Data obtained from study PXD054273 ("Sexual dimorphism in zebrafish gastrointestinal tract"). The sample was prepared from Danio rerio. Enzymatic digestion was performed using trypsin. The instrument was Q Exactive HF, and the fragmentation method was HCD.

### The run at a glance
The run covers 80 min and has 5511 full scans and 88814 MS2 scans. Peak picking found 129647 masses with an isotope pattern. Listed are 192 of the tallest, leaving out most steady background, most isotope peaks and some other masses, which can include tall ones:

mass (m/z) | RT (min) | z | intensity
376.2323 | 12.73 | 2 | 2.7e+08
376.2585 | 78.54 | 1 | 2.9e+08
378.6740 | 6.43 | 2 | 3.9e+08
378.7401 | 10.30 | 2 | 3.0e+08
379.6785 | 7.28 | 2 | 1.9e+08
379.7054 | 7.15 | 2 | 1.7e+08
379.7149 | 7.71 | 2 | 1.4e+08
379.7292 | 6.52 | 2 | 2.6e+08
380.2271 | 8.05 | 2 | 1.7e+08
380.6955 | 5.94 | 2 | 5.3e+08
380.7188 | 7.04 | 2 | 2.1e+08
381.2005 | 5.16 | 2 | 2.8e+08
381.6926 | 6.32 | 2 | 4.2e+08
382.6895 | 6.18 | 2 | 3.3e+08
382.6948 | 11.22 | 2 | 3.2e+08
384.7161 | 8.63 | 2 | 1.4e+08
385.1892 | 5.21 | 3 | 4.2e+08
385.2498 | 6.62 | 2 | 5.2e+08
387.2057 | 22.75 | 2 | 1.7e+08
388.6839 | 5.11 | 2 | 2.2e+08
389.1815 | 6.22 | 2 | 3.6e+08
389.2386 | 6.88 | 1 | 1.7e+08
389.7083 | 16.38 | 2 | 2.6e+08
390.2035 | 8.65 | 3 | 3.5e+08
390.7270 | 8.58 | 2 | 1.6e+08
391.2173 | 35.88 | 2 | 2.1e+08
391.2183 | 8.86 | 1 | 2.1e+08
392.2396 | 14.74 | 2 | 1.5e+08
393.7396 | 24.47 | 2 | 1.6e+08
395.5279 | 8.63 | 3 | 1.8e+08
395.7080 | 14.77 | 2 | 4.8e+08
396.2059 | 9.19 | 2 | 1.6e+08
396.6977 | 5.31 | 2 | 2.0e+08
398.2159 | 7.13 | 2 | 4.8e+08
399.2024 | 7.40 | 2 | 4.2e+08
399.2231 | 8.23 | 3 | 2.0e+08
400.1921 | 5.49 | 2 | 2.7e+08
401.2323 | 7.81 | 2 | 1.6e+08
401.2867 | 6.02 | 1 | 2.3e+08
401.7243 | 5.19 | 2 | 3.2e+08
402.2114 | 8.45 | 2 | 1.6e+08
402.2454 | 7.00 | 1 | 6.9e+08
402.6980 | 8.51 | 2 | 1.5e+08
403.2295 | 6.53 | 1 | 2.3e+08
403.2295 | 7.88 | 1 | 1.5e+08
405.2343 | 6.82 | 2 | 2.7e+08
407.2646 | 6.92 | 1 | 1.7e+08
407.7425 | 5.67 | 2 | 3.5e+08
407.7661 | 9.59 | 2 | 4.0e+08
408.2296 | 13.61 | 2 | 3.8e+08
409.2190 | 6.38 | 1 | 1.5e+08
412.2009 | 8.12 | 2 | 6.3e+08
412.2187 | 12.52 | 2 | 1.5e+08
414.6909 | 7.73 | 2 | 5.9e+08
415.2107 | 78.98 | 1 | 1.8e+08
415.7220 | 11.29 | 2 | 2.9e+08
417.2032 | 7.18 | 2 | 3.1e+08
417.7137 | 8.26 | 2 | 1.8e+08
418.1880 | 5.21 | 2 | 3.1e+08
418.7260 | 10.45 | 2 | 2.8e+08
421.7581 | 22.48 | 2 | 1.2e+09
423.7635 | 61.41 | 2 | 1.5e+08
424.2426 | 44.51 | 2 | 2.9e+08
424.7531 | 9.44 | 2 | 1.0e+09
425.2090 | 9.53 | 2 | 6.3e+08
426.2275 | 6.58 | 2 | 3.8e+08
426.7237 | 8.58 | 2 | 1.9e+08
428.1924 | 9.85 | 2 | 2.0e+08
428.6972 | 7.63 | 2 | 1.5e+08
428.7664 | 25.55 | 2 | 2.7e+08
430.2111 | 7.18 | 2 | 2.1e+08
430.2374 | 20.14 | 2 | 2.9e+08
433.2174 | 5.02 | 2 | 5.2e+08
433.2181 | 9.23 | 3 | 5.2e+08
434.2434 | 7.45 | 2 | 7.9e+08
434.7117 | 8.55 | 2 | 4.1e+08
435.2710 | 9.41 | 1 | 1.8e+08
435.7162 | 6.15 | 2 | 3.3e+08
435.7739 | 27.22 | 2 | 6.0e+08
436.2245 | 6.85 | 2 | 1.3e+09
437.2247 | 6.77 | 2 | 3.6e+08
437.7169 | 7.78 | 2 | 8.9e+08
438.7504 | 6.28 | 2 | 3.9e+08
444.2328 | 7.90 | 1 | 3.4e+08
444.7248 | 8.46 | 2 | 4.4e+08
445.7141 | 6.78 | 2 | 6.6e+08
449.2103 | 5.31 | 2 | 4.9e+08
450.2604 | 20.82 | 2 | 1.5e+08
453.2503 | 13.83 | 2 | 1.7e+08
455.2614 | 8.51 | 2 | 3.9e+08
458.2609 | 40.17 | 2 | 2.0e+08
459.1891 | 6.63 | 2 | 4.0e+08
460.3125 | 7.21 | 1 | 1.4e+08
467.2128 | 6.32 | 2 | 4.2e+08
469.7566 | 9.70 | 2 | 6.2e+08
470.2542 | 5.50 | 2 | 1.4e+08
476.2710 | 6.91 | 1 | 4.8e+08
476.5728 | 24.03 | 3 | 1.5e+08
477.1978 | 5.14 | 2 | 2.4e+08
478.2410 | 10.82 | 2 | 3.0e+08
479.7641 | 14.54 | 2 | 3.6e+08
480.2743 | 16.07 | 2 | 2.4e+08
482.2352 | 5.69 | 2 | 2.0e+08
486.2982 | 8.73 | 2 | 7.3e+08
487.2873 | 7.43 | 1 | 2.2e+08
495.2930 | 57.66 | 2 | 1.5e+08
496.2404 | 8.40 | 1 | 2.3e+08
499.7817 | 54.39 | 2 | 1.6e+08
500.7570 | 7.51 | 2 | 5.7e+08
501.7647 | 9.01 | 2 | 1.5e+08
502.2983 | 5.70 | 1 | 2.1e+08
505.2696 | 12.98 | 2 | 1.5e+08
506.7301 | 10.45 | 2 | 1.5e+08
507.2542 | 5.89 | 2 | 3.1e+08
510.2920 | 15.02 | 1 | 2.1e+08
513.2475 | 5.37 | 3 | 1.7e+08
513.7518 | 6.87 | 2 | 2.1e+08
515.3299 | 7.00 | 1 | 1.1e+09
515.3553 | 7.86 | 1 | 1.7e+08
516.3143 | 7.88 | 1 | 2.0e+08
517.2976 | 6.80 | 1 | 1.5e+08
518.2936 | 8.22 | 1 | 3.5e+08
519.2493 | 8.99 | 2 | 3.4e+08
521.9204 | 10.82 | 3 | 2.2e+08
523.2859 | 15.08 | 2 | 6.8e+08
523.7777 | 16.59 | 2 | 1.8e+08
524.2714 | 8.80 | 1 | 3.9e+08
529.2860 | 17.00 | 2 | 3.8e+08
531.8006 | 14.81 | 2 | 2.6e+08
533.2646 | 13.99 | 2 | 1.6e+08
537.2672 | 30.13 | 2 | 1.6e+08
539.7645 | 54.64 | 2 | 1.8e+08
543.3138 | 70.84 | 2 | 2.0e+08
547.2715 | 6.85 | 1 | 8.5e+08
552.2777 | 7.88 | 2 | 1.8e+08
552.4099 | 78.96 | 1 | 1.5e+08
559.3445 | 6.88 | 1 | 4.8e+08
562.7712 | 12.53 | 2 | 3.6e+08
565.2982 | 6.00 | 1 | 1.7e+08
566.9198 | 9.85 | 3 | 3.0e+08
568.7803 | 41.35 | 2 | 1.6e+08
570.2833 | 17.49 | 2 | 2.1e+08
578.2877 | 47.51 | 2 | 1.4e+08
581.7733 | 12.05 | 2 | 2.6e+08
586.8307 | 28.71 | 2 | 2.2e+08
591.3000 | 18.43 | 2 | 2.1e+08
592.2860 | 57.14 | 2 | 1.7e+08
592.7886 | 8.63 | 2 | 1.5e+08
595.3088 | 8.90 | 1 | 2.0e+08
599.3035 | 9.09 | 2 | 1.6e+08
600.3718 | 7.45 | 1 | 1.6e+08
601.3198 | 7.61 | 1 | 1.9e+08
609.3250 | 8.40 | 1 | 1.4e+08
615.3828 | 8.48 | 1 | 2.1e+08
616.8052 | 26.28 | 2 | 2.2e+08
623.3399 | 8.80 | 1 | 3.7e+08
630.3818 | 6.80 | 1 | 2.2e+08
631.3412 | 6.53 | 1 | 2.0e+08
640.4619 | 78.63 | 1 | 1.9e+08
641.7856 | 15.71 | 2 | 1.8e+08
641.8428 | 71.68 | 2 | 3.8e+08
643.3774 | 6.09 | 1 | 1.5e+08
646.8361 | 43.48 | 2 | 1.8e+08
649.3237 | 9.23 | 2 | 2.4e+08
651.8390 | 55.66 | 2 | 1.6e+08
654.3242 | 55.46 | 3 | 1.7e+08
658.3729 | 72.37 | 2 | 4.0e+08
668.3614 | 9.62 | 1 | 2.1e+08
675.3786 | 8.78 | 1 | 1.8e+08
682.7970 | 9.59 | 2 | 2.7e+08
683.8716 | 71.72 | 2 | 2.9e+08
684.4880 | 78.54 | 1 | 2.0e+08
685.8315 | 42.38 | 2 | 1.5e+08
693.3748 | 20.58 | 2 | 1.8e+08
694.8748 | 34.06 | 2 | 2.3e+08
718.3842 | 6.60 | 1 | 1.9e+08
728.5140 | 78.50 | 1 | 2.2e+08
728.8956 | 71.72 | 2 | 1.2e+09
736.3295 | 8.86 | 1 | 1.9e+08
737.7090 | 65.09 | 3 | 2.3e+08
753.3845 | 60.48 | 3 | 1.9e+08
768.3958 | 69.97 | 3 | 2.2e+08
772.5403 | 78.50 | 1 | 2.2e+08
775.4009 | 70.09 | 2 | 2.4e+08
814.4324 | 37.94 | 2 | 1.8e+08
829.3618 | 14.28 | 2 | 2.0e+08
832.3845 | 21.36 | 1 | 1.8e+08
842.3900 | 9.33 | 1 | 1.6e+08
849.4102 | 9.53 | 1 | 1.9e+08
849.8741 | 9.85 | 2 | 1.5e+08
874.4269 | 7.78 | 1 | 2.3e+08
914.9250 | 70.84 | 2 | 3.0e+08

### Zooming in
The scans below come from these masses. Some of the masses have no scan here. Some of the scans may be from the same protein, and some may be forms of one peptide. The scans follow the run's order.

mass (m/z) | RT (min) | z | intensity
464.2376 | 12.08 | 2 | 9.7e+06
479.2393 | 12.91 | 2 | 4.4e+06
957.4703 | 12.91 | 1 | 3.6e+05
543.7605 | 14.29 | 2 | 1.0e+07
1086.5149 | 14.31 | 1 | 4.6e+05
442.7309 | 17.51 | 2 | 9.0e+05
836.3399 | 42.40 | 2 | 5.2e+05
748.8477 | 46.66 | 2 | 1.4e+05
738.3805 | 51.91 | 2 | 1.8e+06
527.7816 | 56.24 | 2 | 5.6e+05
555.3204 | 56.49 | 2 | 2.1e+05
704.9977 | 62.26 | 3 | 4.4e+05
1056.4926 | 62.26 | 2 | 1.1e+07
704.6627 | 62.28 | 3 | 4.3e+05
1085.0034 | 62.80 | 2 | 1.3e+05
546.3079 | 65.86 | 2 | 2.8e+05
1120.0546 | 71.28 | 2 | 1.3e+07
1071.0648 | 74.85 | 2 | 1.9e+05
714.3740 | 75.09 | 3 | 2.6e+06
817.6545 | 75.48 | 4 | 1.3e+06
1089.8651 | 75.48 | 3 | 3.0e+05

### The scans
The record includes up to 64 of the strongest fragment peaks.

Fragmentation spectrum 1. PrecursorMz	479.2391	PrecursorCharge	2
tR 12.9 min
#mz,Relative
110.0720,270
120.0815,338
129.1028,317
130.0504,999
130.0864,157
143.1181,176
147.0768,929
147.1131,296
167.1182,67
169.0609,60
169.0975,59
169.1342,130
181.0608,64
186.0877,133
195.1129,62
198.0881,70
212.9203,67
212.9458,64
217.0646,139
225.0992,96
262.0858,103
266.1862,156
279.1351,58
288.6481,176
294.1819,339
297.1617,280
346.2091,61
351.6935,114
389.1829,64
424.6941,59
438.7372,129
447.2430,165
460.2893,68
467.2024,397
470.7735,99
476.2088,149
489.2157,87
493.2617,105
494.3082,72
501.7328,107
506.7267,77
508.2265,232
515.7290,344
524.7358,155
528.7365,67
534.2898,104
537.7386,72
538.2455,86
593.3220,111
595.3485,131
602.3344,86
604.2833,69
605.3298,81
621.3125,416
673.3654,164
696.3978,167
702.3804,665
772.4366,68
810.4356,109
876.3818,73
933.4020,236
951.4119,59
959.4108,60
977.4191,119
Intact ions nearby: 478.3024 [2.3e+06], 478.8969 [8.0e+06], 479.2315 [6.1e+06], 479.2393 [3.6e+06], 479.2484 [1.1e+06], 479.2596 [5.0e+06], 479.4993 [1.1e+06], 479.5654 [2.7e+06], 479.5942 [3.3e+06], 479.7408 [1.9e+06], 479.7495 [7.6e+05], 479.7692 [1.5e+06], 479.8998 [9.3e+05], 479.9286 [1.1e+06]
Potential peptides:
1) M[+15.9949]NTTTVFK | very likely
Source protein: Sialidase 3 (Membrane sialidase), tandem duplicate 3 isoform X1 (neu3.3, A0AC58I963)
Annotation:
mz,ion
120.08,imm. F
129.10,y1-H2O
130.09,y1-NH3
147.11,y1
198.09,b2-CH4SO
262.09,b2
294.18,y2
447.24,prec-CH4SO^2
595.35,y5
696.40,y6
810.44,y7

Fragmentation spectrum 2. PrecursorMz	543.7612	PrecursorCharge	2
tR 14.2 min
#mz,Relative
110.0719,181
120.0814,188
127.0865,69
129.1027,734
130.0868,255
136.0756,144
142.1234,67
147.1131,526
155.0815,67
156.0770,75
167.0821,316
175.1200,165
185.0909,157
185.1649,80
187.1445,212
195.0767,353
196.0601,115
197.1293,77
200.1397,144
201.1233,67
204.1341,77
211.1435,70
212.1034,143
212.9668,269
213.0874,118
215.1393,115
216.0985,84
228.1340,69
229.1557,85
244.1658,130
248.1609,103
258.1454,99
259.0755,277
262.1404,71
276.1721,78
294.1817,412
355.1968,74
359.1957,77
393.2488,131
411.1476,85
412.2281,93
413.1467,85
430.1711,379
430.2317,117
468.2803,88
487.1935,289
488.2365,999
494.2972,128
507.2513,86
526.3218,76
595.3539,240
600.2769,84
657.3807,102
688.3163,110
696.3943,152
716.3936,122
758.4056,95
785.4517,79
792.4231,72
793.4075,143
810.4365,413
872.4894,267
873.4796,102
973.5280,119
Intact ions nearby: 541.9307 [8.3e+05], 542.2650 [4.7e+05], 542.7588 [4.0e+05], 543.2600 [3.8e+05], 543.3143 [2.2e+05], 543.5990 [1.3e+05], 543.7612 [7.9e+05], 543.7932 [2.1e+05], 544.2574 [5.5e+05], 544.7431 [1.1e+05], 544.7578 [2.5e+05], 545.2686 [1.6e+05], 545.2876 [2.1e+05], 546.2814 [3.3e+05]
Compared with scan 1, this peptide measures about 129.04 Da heavier. The peaks in common include that scan's y1, y2, y6 and y7.
Potential peptides:
1) EM[+15.9949]NTTTVFK | near certain
Source protein: Sialidase 3 (Membrane sialidase), tandem duplicate 3 isoform X1 (neu3.3, A0AC58I963)
Annotation:
mz,ion
120.08,imm. F
129.10,y1-H2O
130.09,y1-NH3
147.11,y1
213.09,b2-CH4SO
259.08,b2-H2O
276.17,y2-H2O
294.18,y2
393.25,y3
494.30,y4
696.39,y6
792.42,y7-H2O
793.41,y7-NH3
810.44,y7

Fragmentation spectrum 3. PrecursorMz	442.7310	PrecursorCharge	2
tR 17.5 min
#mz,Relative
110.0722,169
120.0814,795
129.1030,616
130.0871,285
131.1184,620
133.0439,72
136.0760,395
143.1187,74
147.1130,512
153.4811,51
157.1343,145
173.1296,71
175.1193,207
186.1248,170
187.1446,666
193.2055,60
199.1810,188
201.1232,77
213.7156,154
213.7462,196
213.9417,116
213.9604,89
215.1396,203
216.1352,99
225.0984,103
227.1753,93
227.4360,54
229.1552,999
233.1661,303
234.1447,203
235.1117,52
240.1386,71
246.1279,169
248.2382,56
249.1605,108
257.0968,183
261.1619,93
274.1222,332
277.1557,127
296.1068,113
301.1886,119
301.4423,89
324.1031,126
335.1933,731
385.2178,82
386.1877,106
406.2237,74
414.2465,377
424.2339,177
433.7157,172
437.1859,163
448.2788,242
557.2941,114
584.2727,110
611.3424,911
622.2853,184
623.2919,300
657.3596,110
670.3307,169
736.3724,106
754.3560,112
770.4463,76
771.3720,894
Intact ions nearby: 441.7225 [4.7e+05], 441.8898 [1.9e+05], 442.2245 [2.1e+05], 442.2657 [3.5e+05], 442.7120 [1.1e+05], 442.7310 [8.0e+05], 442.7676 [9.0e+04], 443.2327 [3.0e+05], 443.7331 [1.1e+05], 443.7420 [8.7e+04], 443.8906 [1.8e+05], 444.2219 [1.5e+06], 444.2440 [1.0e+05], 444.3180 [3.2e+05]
Potential peptides:
1) LC[+57.0215]YITSK | near certain
Source protein: a variant or close relative of Sialidase 3 (Membrane sialidase), tandem duplicate 3 isoform X1 (neu3.3, A0AC58I963)
Annotation:
mz,ion
129.10,y1-H2O
130.09,y1-NH3
133.04,imm. C(cam)
136.08,imm. Y
147.11,y1
216.14,y2-H2O
234.14,y2
246.13,a2
274.12,b2
335.19,y3
386.19,y6^2
437.19,b3
448.28,y4
611.34,y5
771.37,y6

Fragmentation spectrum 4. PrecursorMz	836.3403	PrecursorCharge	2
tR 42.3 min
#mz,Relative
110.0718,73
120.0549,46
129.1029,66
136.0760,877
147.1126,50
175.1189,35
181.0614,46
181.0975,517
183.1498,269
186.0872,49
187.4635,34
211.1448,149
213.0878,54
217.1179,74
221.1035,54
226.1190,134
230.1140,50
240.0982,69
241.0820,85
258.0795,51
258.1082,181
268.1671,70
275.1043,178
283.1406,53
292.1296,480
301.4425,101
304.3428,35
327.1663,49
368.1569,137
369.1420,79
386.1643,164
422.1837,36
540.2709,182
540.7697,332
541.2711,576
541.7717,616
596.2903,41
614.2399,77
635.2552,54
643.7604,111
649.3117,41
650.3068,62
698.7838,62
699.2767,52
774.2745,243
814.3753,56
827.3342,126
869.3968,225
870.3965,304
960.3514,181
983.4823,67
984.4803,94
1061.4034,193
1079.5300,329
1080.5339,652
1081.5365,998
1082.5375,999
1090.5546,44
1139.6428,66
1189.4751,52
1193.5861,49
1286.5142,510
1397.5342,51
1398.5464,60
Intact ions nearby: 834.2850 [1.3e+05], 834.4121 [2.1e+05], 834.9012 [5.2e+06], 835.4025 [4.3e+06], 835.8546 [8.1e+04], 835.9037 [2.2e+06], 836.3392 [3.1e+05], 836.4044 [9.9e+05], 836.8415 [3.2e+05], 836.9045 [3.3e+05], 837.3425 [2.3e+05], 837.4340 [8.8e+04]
Potential peptides:
1) QEQPQTWC[+57.0215]C[+57.0215]C[+57.0215]FK | near certain
Source protein: Sialidase 3 (Membrane sialidase), tandem duplicate 3 isoform X1 (neu3.3, A0AC58I963)
Annotation:
mz,ion
129.10,y1-H2O
147.11,y1
230.11,a2
240.10,b2-H2O
241.08,b2-NH3
258.11,b2
327.17,int PQT
368.16,b3-H2O
369.14,b3-NH3
386.16,b3
614.24,y4
643.76,y9^2
698.78,y10-H2O^2
699.28,y10-NH3^2
774.27,y5
827.33,prec-H2O^2
960.35,y6
1061.40,y7
1286.51,y9
1397.53,y10-NH3
1398.55,y10-NH3 iso1

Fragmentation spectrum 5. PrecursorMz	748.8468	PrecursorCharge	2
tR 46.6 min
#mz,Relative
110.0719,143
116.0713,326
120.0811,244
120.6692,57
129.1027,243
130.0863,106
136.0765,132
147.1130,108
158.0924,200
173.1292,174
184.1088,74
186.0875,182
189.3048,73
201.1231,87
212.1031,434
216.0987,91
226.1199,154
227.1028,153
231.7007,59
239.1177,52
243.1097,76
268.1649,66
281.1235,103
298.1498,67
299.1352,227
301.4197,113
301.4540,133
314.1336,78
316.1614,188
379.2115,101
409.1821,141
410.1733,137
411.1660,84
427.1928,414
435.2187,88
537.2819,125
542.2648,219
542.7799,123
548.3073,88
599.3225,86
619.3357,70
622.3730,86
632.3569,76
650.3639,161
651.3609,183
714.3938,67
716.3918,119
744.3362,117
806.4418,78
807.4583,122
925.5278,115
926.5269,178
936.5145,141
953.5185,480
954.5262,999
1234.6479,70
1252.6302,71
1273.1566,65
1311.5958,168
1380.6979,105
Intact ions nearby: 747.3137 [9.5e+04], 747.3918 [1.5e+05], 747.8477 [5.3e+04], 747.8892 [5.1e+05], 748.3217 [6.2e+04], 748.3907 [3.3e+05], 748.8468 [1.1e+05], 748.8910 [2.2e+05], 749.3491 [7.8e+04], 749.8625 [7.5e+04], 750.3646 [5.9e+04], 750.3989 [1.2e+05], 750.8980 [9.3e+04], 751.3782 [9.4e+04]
Potential peptides:
1) NAGEDFDTVLSSNK | very likely
Source protein: a variant or close relative of Sialidase 3 (Membrane sialidase), tandem duplicate 3 isoform X1 (neu3.3, A0AC58I963)
Annotation:
mz,ion
120.08,imm. F
129.10,y1-H2O
130.09,y1-NH3
147.11,y1
158.09,a2
186.09,b2
243.11,b3
435.22,y4
548.31,y5
1311.60,y12

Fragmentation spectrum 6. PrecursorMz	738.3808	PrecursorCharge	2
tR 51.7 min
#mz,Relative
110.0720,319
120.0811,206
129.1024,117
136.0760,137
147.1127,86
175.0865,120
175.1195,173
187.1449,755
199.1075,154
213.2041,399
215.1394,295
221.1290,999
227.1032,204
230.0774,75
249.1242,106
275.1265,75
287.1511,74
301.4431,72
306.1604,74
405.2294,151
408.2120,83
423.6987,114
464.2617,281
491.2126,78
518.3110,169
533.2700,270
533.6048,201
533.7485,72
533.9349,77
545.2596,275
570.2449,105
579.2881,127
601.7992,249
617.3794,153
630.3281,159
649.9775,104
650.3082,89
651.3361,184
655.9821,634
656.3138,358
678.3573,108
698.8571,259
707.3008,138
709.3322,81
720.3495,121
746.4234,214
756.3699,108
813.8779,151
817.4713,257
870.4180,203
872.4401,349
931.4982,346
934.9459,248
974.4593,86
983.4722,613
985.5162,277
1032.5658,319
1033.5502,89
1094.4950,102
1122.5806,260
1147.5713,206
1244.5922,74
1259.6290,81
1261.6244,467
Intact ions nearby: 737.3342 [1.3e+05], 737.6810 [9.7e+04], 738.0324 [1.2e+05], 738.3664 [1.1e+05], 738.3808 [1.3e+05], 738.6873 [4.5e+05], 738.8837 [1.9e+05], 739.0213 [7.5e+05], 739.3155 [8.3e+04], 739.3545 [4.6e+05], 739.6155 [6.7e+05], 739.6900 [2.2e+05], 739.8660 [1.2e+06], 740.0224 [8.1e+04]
Potential peptides:
1) TLNDTNAEVLVMR | near certain
Source protein: Sialidase 3 (Membrane sialidase), tandem duplicate 3 isoform X1 (neu3.3, A0AC58I963)
Annotation:
mz,ion
175.12,y1
187.14,a2
215.14,b2
306.16,y2
405.23,y3
518.31,y4
545.26,b5
617.38,y5
746.42,y6
817.47,y7
931.50,y8
1032.57,y9
1147.57,y10
1244.59,y11-NH3
1261.62,y11
Probably co-isolated: TFPELDDHHHLGHVDAAFR/3 at m/z 738.69, with b2 249.12, y4 464.26, y5 579.29, y6 678.36, y8 872.44, y10 1122.58

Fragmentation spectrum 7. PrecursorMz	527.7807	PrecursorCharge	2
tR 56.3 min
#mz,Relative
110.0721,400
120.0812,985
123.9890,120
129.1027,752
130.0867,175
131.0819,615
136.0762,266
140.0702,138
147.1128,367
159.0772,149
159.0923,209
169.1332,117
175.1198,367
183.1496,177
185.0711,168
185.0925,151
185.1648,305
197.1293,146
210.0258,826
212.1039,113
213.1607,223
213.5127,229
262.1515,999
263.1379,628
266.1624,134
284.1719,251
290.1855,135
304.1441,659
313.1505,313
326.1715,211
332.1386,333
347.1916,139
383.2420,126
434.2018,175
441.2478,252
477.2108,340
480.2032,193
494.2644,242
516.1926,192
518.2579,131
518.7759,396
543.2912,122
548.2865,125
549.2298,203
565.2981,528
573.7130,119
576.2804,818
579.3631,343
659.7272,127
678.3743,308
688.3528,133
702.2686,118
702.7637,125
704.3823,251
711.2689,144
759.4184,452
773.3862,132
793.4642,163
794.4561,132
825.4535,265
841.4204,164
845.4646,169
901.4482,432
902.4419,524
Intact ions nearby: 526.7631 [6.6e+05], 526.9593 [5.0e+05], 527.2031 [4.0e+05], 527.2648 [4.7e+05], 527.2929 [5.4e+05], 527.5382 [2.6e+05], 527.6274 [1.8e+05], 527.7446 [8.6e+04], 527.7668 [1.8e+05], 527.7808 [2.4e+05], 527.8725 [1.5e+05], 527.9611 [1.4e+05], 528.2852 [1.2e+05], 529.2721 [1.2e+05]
Potential peptides:
1) QTFLAFAEK | near certain
Source protein: Sialidase 3 (Membrane sialidase), tandem duplicate 3 isoform X1 (neu3.3, A0AC58I963)
Annotation:
mz,ion
120.08,imm. F
129.10,y1-H2O
130.09,y1-NH3
147.11,y1
212.10,b2-H2O
347.19,y3
494.26,y4
518.78,prec-H2O^2
543.29,b5-H2O
565.30,y5
678.37,y6
825.45,y7

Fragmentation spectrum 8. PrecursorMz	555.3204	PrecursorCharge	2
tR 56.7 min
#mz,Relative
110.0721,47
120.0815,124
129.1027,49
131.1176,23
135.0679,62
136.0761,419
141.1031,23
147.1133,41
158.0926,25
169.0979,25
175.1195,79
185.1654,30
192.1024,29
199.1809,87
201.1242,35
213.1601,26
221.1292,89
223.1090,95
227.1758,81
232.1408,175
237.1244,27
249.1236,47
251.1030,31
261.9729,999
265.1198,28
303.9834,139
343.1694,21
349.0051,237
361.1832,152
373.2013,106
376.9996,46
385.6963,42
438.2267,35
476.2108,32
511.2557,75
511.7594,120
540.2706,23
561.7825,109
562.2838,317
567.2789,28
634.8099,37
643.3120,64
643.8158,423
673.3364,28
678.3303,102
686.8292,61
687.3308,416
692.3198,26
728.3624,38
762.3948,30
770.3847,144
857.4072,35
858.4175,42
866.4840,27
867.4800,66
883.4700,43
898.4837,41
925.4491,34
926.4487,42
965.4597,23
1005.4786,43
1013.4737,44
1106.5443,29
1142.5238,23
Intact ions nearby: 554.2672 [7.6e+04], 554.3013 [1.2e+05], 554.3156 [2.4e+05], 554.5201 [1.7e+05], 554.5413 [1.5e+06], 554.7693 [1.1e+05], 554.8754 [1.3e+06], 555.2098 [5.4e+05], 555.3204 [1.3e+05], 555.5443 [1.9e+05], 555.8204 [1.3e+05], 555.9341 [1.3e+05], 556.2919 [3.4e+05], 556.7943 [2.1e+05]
Potential peptides:
1) LIIPAYTYR | toss-up
Source protein: a variant or close relative of Sialidase 3 (Membrane sialidase), tandem duplicate 3 isoform X1 (neu3.3, A0AC58I963), if the peptide is right
Annotation:
mz,ion
136.08,imm. Y
158.09,y1-NH3
175.12,y1
199.18,a2
227.18,b2
385.70,y6^2
673.34,y5
770.38,y6
883.47,y7

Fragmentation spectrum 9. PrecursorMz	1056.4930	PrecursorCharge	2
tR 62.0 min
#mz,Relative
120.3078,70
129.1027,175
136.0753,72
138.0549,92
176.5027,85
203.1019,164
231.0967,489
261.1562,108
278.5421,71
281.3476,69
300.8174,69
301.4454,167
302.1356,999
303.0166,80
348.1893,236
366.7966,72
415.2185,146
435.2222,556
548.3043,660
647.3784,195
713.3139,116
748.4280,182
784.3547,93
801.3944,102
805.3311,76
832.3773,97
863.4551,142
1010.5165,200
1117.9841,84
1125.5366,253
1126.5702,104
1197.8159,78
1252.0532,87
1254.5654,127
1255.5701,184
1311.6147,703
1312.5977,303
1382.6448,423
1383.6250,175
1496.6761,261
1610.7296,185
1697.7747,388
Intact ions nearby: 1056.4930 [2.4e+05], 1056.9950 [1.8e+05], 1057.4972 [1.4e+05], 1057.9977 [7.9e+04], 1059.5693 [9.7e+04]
Compared with scan 5, the neutral mass is about 615.29 Da heavier. The peaks in common include scan 5's y4, y5 and y12.
Potential peptides:
1) TEALSNNAGEDFDTVLSSNK | near certain
Source protein: a variant or close relative of Sialidase 3 (Membrane sialidase), tandem duplicate 3 isoform X1 (neu3.3, A0AC58I963)
Annotation:
mz,ion
129.10,y1-H2O
203.10,a2
231.10,b2
261.16,y2
302.14,b3
348.19,y3
415.22,b4
435.22,y4
548.30,y5
647.38,y6
713.31,b7-NH3
748.43,y7
784.35,b8-NH3
863.46,y8
1010.52,y9
1125.54,y10
1254.57,y11
1255.57,y11 iso1
1311.61,y12
1382.64,y13
1496.68,y14
1610.73,y15
1697.77,y16

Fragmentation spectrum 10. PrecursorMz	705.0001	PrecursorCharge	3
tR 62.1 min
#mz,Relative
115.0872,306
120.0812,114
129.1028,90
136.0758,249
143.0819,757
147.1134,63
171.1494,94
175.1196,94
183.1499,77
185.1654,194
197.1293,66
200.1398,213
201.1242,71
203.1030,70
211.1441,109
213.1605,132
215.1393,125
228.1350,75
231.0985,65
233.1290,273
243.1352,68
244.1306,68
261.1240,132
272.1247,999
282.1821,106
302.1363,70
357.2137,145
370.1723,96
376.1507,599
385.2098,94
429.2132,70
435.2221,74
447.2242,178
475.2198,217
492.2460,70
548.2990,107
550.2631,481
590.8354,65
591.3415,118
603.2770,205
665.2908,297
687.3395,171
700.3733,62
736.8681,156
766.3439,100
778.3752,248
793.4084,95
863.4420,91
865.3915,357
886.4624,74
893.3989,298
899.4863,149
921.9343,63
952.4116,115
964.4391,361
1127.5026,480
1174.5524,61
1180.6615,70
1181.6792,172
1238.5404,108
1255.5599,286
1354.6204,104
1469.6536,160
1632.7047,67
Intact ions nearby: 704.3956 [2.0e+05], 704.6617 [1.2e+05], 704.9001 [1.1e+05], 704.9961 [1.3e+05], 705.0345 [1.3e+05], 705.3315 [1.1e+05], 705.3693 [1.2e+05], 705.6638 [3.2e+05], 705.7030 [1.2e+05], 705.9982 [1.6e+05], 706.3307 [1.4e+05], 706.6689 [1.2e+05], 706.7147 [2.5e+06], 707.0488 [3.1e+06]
Potential peptides:
1) TEALSNNAGEDFDTVLSSNK isolated at M+1 | likely
Source protein: a variant or close relative of Sialidase 3 (Membrane sialidase), tandem duplicate 3 isoform X1 (neu3.3, A0AC58I963), if the peptide is right
Annotation:
mz,ion
120.08,imm. F
129.10,y1-H2O
147.11,y1
203.10,a2
231.10,b2
244.13,y2-NH3
302.14,b3
435.22,y4

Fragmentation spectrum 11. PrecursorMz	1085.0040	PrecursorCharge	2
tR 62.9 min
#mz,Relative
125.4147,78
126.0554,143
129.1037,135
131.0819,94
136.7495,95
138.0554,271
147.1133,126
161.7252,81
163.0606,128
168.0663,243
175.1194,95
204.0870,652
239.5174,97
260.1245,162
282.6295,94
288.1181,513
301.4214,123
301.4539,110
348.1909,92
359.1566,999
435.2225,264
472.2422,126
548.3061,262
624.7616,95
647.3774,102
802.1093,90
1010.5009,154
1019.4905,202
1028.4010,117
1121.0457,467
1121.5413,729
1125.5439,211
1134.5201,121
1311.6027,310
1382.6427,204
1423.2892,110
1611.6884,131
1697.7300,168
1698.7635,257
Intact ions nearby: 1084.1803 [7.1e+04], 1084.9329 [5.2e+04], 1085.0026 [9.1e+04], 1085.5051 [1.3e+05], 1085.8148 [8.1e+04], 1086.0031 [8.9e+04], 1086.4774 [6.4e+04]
Potential peptides:
1) TE[+57.0215]ALSNNAGEDFDTVLSSNK | toss-up
2) [+57.0215]-TEALSNNAGEDFDTVLSSNK | long shot
Source protein: a variant or close relative of Sialidase 3 (Membrane sialidase), tandem duplicate 3 isoform X1 (neu3.3, A0AC58I963), if the peptide is right
Annotation for the first candidate:
mz,ion
129.10,y1-H2O
147.11,y1
260.12,a2
288.12,b2
348.19,y3
359.16,b3
435.22,y4
472.24,b4
548.31,y5
647.38,y6
1010.50,y9
1125.54,y10
1311.60,y12
1382.64,y13
1697.73,y16

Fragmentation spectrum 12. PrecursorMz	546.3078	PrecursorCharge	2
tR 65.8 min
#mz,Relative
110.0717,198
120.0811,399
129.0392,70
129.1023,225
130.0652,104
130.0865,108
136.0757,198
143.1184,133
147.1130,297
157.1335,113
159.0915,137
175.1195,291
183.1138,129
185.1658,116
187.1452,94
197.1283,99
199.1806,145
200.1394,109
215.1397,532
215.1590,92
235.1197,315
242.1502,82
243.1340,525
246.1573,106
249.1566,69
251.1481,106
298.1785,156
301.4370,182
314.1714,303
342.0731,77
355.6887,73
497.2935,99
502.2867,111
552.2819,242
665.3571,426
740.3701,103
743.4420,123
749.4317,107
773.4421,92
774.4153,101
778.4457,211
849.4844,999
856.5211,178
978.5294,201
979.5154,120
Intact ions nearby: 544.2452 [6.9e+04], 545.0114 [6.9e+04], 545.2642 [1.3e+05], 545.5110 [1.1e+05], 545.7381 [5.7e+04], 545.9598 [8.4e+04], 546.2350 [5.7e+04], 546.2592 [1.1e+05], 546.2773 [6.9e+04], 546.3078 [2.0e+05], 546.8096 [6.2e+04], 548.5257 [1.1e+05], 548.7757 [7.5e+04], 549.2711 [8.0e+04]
Potential peptides:
1) IEALLEFTR | near certain
Source protein: DENN domain-containing protein 10 (dennd10, A8E7G4)
Annotation:
mz,ion
120.08,imm. F
175.12,y1
215.14,a2
243.13,b2
314.17,b3
552.28,y4
665.36,y5
778.45,y6
849.48,y7
978.53,y8

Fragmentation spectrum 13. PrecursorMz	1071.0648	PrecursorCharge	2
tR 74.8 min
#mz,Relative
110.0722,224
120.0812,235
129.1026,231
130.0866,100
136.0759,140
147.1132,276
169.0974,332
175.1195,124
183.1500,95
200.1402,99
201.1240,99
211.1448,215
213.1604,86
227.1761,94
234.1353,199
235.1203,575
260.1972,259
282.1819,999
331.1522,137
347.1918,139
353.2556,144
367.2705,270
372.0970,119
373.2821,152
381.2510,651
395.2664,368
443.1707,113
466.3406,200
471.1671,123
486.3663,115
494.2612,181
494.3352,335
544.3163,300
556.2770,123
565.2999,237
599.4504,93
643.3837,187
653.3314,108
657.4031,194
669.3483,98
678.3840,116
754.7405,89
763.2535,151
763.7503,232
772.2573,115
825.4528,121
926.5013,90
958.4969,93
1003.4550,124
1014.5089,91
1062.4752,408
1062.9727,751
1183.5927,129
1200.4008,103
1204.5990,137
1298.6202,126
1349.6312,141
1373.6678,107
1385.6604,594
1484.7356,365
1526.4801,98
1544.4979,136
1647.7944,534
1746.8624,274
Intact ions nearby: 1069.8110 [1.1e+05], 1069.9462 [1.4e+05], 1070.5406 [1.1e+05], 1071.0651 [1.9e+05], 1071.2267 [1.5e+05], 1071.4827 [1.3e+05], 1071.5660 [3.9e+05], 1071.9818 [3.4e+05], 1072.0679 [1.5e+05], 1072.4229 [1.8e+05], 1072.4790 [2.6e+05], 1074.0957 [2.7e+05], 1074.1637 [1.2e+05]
Compared with scan 7, the neutral mass is about 1086.57 Da heavier. Shared peaks include that scan's y1, y3, y4, y5, y6 and y7.
Potential peptides:
1) IPALVYVSDEQTFLAFAEK | near certain
Source protein: Sialidase 3 (Membrane sialidase), tandem duplicate 3 isoform X1 (neu3.3, A0AC58I963)
Annotation:
mz,ion
120.08,imm. F
129.10,y1-H2O
130.09,y1-NH3
136.08,imm. Y
147.11,y1
169.10,int PA
183.15,a2
211.14,b2
213.16,int LV
282.18,b3
347.19,y3
367.27,a4
381.25,int PALV
395.27,b4
466.34,a5
494.26,y4
494.34,b5
544.32,int PALVY
565.30,y5
643.38,int PALVYV
657.40,b6
678.38,y6
825.45,y7
926.50,y8
1183.59,y10
1298.62,y11
1385.66,y12
1484.74,y13
1647.79,y14
1746.86,y15

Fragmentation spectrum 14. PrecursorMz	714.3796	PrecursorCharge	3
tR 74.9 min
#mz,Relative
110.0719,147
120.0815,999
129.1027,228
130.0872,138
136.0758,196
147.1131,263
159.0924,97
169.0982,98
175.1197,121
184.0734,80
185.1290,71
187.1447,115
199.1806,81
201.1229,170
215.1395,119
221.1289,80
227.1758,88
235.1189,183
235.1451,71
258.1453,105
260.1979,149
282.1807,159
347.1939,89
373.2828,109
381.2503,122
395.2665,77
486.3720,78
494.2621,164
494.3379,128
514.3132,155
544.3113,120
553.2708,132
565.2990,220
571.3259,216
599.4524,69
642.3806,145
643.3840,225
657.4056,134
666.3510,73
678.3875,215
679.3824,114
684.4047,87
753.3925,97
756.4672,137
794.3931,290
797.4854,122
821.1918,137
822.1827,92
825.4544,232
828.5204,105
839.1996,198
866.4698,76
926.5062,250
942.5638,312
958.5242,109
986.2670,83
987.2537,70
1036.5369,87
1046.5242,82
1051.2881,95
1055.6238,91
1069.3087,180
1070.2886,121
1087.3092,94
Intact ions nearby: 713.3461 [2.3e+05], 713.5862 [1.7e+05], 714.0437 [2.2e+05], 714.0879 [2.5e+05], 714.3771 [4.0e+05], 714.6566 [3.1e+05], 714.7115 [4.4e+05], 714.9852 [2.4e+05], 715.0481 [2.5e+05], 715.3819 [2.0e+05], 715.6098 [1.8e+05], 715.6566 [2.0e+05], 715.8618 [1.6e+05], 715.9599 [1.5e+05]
The same neutral mass as scan 13, at another charge and at about the same time. The peaks in common include scan 13's b6, y1, y3, y4, y5, y6, y7 and y8.
Potential peptides:
1) IPALVYVSDEQTFLAFAEK | near certain
Source protein: Sialidase 3 (Membrane sialidase), tandem duplicate 3 isoform X1 (neu3.3, A0AC58I963)
Annotation:
mz,ion
120.08,imm. F
129.10,y1-H2O
130.09,y1-NH3
136.08,imm. Y
147.11,y1
258.15,y2-H2O
282.18,b3
347.19,y3
381.25,int PALV
395.27,b4
494.26,y4
494.34,b5
544.31,int PALVY
565.30,y5
643.38,int PALVYV
657.41,b6
678.39,y6
756.47,b7
825.45,y7
926.51,y8
958.52,b9

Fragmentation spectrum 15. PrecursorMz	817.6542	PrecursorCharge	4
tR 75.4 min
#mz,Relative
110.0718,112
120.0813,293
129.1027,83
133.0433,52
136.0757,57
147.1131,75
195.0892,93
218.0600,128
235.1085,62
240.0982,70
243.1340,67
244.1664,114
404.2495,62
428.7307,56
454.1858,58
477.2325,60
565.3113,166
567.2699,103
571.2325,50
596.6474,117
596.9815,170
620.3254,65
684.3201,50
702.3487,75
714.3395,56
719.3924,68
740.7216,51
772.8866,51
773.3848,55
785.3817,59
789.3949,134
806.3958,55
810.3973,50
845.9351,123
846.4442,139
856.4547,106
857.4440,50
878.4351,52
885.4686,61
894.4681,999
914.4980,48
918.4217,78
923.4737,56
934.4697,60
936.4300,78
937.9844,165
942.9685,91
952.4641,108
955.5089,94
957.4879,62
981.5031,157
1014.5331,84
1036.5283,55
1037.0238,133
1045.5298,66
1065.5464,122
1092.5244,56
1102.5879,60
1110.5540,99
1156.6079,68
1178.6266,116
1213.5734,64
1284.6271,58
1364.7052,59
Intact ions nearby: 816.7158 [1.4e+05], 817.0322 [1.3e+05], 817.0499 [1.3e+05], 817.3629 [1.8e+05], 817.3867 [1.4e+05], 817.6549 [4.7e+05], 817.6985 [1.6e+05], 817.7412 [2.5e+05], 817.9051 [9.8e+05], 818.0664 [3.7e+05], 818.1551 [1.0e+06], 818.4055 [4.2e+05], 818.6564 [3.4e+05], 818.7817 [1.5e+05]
Potential peptides:
1) GC[+57.0215]QGSVLSFLEQSSPPQTWLLYSHPSHPK | near certain
Source protein: a variant or close relative of Sialidase 3 (Membrane sialidase), tandem duplicate 3 isoform X1 (neu3.3, A0AC58I963)
Annotation:
mz,ion
110.07,imm. H
120.08,imm. F
129.10,y1-H2O
133.04,imm. C(cam)
136.08,imm. Y
147.11,y1
218.06,b2
235.11,int SF
243.13,int LE
244.17,y2
477.23,int SFLE
565.31,y5
571.23,b6-H2O
596.65,y15^3
596.98,y15^3 iso1
684.32,b7-H2O
789.39,y7
845.94,y14^2
846.44,y14^2 iso1
885.47,y15-H2O^2
894.47,y15^2
918.42,b9-H2O
936.43,b9
937.98,y16^2
952.46,y8
981.50,y17^2
1036.53,y18-H2O^2
1037.02,y18-NH3^2
1045.53,y18^2
1065.55,y9
1178.63,y10
1364.71,y11

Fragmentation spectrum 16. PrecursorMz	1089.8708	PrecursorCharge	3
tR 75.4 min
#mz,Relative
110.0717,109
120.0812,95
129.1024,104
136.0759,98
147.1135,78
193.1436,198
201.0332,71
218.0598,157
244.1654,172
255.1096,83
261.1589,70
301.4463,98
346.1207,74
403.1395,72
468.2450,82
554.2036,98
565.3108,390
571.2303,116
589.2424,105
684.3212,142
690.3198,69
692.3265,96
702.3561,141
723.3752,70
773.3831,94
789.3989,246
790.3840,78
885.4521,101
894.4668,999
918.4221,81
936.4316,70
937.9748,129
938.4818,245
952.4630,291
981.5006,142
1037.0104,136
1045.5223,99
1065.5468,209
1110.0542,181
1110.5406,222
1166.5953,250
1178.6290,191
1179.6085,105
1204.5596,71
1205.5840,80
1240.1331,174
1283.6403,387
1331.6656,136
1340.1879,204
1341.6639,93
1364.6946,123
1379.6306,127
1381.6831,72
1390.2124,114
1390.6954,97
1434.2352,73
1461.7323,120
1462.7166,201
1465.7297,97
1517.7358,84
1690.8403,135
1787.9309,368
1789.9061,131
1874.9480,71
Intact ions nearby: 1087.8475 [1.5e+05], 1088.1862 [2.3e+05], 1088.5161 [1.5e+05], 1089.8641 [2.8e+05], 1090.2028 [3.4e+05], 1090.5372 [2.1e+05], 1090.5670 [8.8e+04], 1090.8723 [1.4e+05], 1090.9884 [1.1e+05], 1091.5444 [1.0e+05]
Same neutral mass as scan 15, at another charge and at about the same time. The peaks in common include scan 15's y8, y9, y10, y11, y15^2, y16^2, y17^2 and y18^2.
Potential peptides:
1) GC[+57.0215]QGSVLSFLEQSSPPQTWLLYSHPSHPK | near certain
Source protein: a variant or close relative of Sialidase 3 (Membrane sialidase), tandem duplicate 3 isoform X1 (neu3.3, A0AC58I963)
Annotation:
mz,ion
110.07,imm. H
120.08,imm. F
129.10,y1-H2O
136.08,imm. Y
147.11,y1
218.06,b2
244.17,y2
261.16,int FL
346.12,b3
403.14,b4
565.31,y5
571.23,b6-H2O
589.24,b6
684.32,b7-H2O
702.36,y6
789.40,y7
885.45,y15-H2O^2
894.47,y15^2
918.42,b9-H2O
936.43,b9
937.97,y16^2
938.48,y16^2 iso1
952.46,y8
981.50,y17^2
1037.01,y18-NH3^2
1045.52,y18^2
1065.55,y9
1110.05,y19^2
1166.60,y20^2
1178.63,y10
1240.13,y21^2
1283.64,y22^2
1331.67,y23-NH3^2
1340.19,y23^2
1364.69,y11
1461.73,y26^2
1465.73,y12
1690.84,y14
1787.93,y15
1874.95,y16

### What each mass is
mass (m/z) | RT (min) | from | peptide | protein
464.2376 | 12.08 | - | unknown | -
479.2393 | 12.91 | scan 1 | M[+15.9949]NTTTVFK | neu3.3
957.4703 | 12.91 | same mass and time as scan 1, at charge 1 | M[+15.9949]NTTTVFK | neu3.3
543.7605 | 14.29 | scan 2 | EM[+15.9949]NTTTVFK | neu3.3
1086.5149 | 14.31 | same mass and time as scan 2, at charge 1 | EM[+15.9949]NTTTVFK | neu3.3
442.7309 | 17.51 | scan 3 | LC[+57.0215]YITSK | a variant or close relative of neu3.3
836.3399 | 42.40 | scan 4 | QEQPQTWC[+57.0215]C[+57.0215]C[+57.0215]FK | neu3.3
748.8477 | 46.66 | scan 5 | NAGEDFDTVLSSNK | a variant or close relative of neu3.3
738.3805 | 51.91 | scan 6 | TLNDTNAEVLVMR | neu3.3
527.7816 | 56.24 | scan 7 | QTFLAFAEK | neu3.3
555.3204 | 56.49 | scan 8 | LIIPAYTYR (uncertain) | a variant or close relative of neu3.3, if the peptide is right
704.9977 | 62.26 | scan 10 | TEALSNNAGEDFDTVLSSNK isolated at M+1 (uncertain) | a variant or close relative of neu3.3, if the peptide is right
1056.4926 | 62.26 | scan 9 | TEALSNNAGEDFDTVLSSNK | a variant or close relative of neu3.3
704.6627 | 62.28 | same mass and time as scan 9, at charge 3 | TEALSNNAGEDFDTVLSSNK | a variant or close relative of neu3.3
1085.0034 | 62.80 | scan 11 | TE[+57.0215]ALSNNAGEDFDTVLSSNK (only a guess) | a variant or close relative of neu3.3, if the peptide is right
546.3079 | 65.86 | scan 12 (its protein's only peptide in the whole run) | IEALLEFTR | dennd10 (rests on one peptide)
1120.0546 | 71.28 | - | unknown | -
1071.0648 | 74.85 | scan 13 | IPALVYVSDEQTFLAFAEK | neu3.3
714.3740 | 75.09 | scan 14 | IPALVYVSDEQTFLAFAEK | neu3.3
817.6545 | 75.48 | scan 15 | GC[+57.0215]QGSVLSFLEQSSPPQTWLLYSHPSHPK | a variant or close relative of neu3.3
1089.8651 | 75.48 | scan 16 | GC[+57.0215]QGSVLSFLEQSSPPQTWLLYSHPSHPK | a variant or close relative of neu3.3

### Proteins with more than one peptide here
- Scans 1, 2, 3, 4, 5, 6, 7, 9, 13, 14, 15 and 16: 10 peptides of Sialidase 3 (Membrane sialidase), tandem duplicate 3 isoform X1 (neu3.3, A0AC58I963) or of its close relatives. Scans 8, 10 and 11 may belong here too.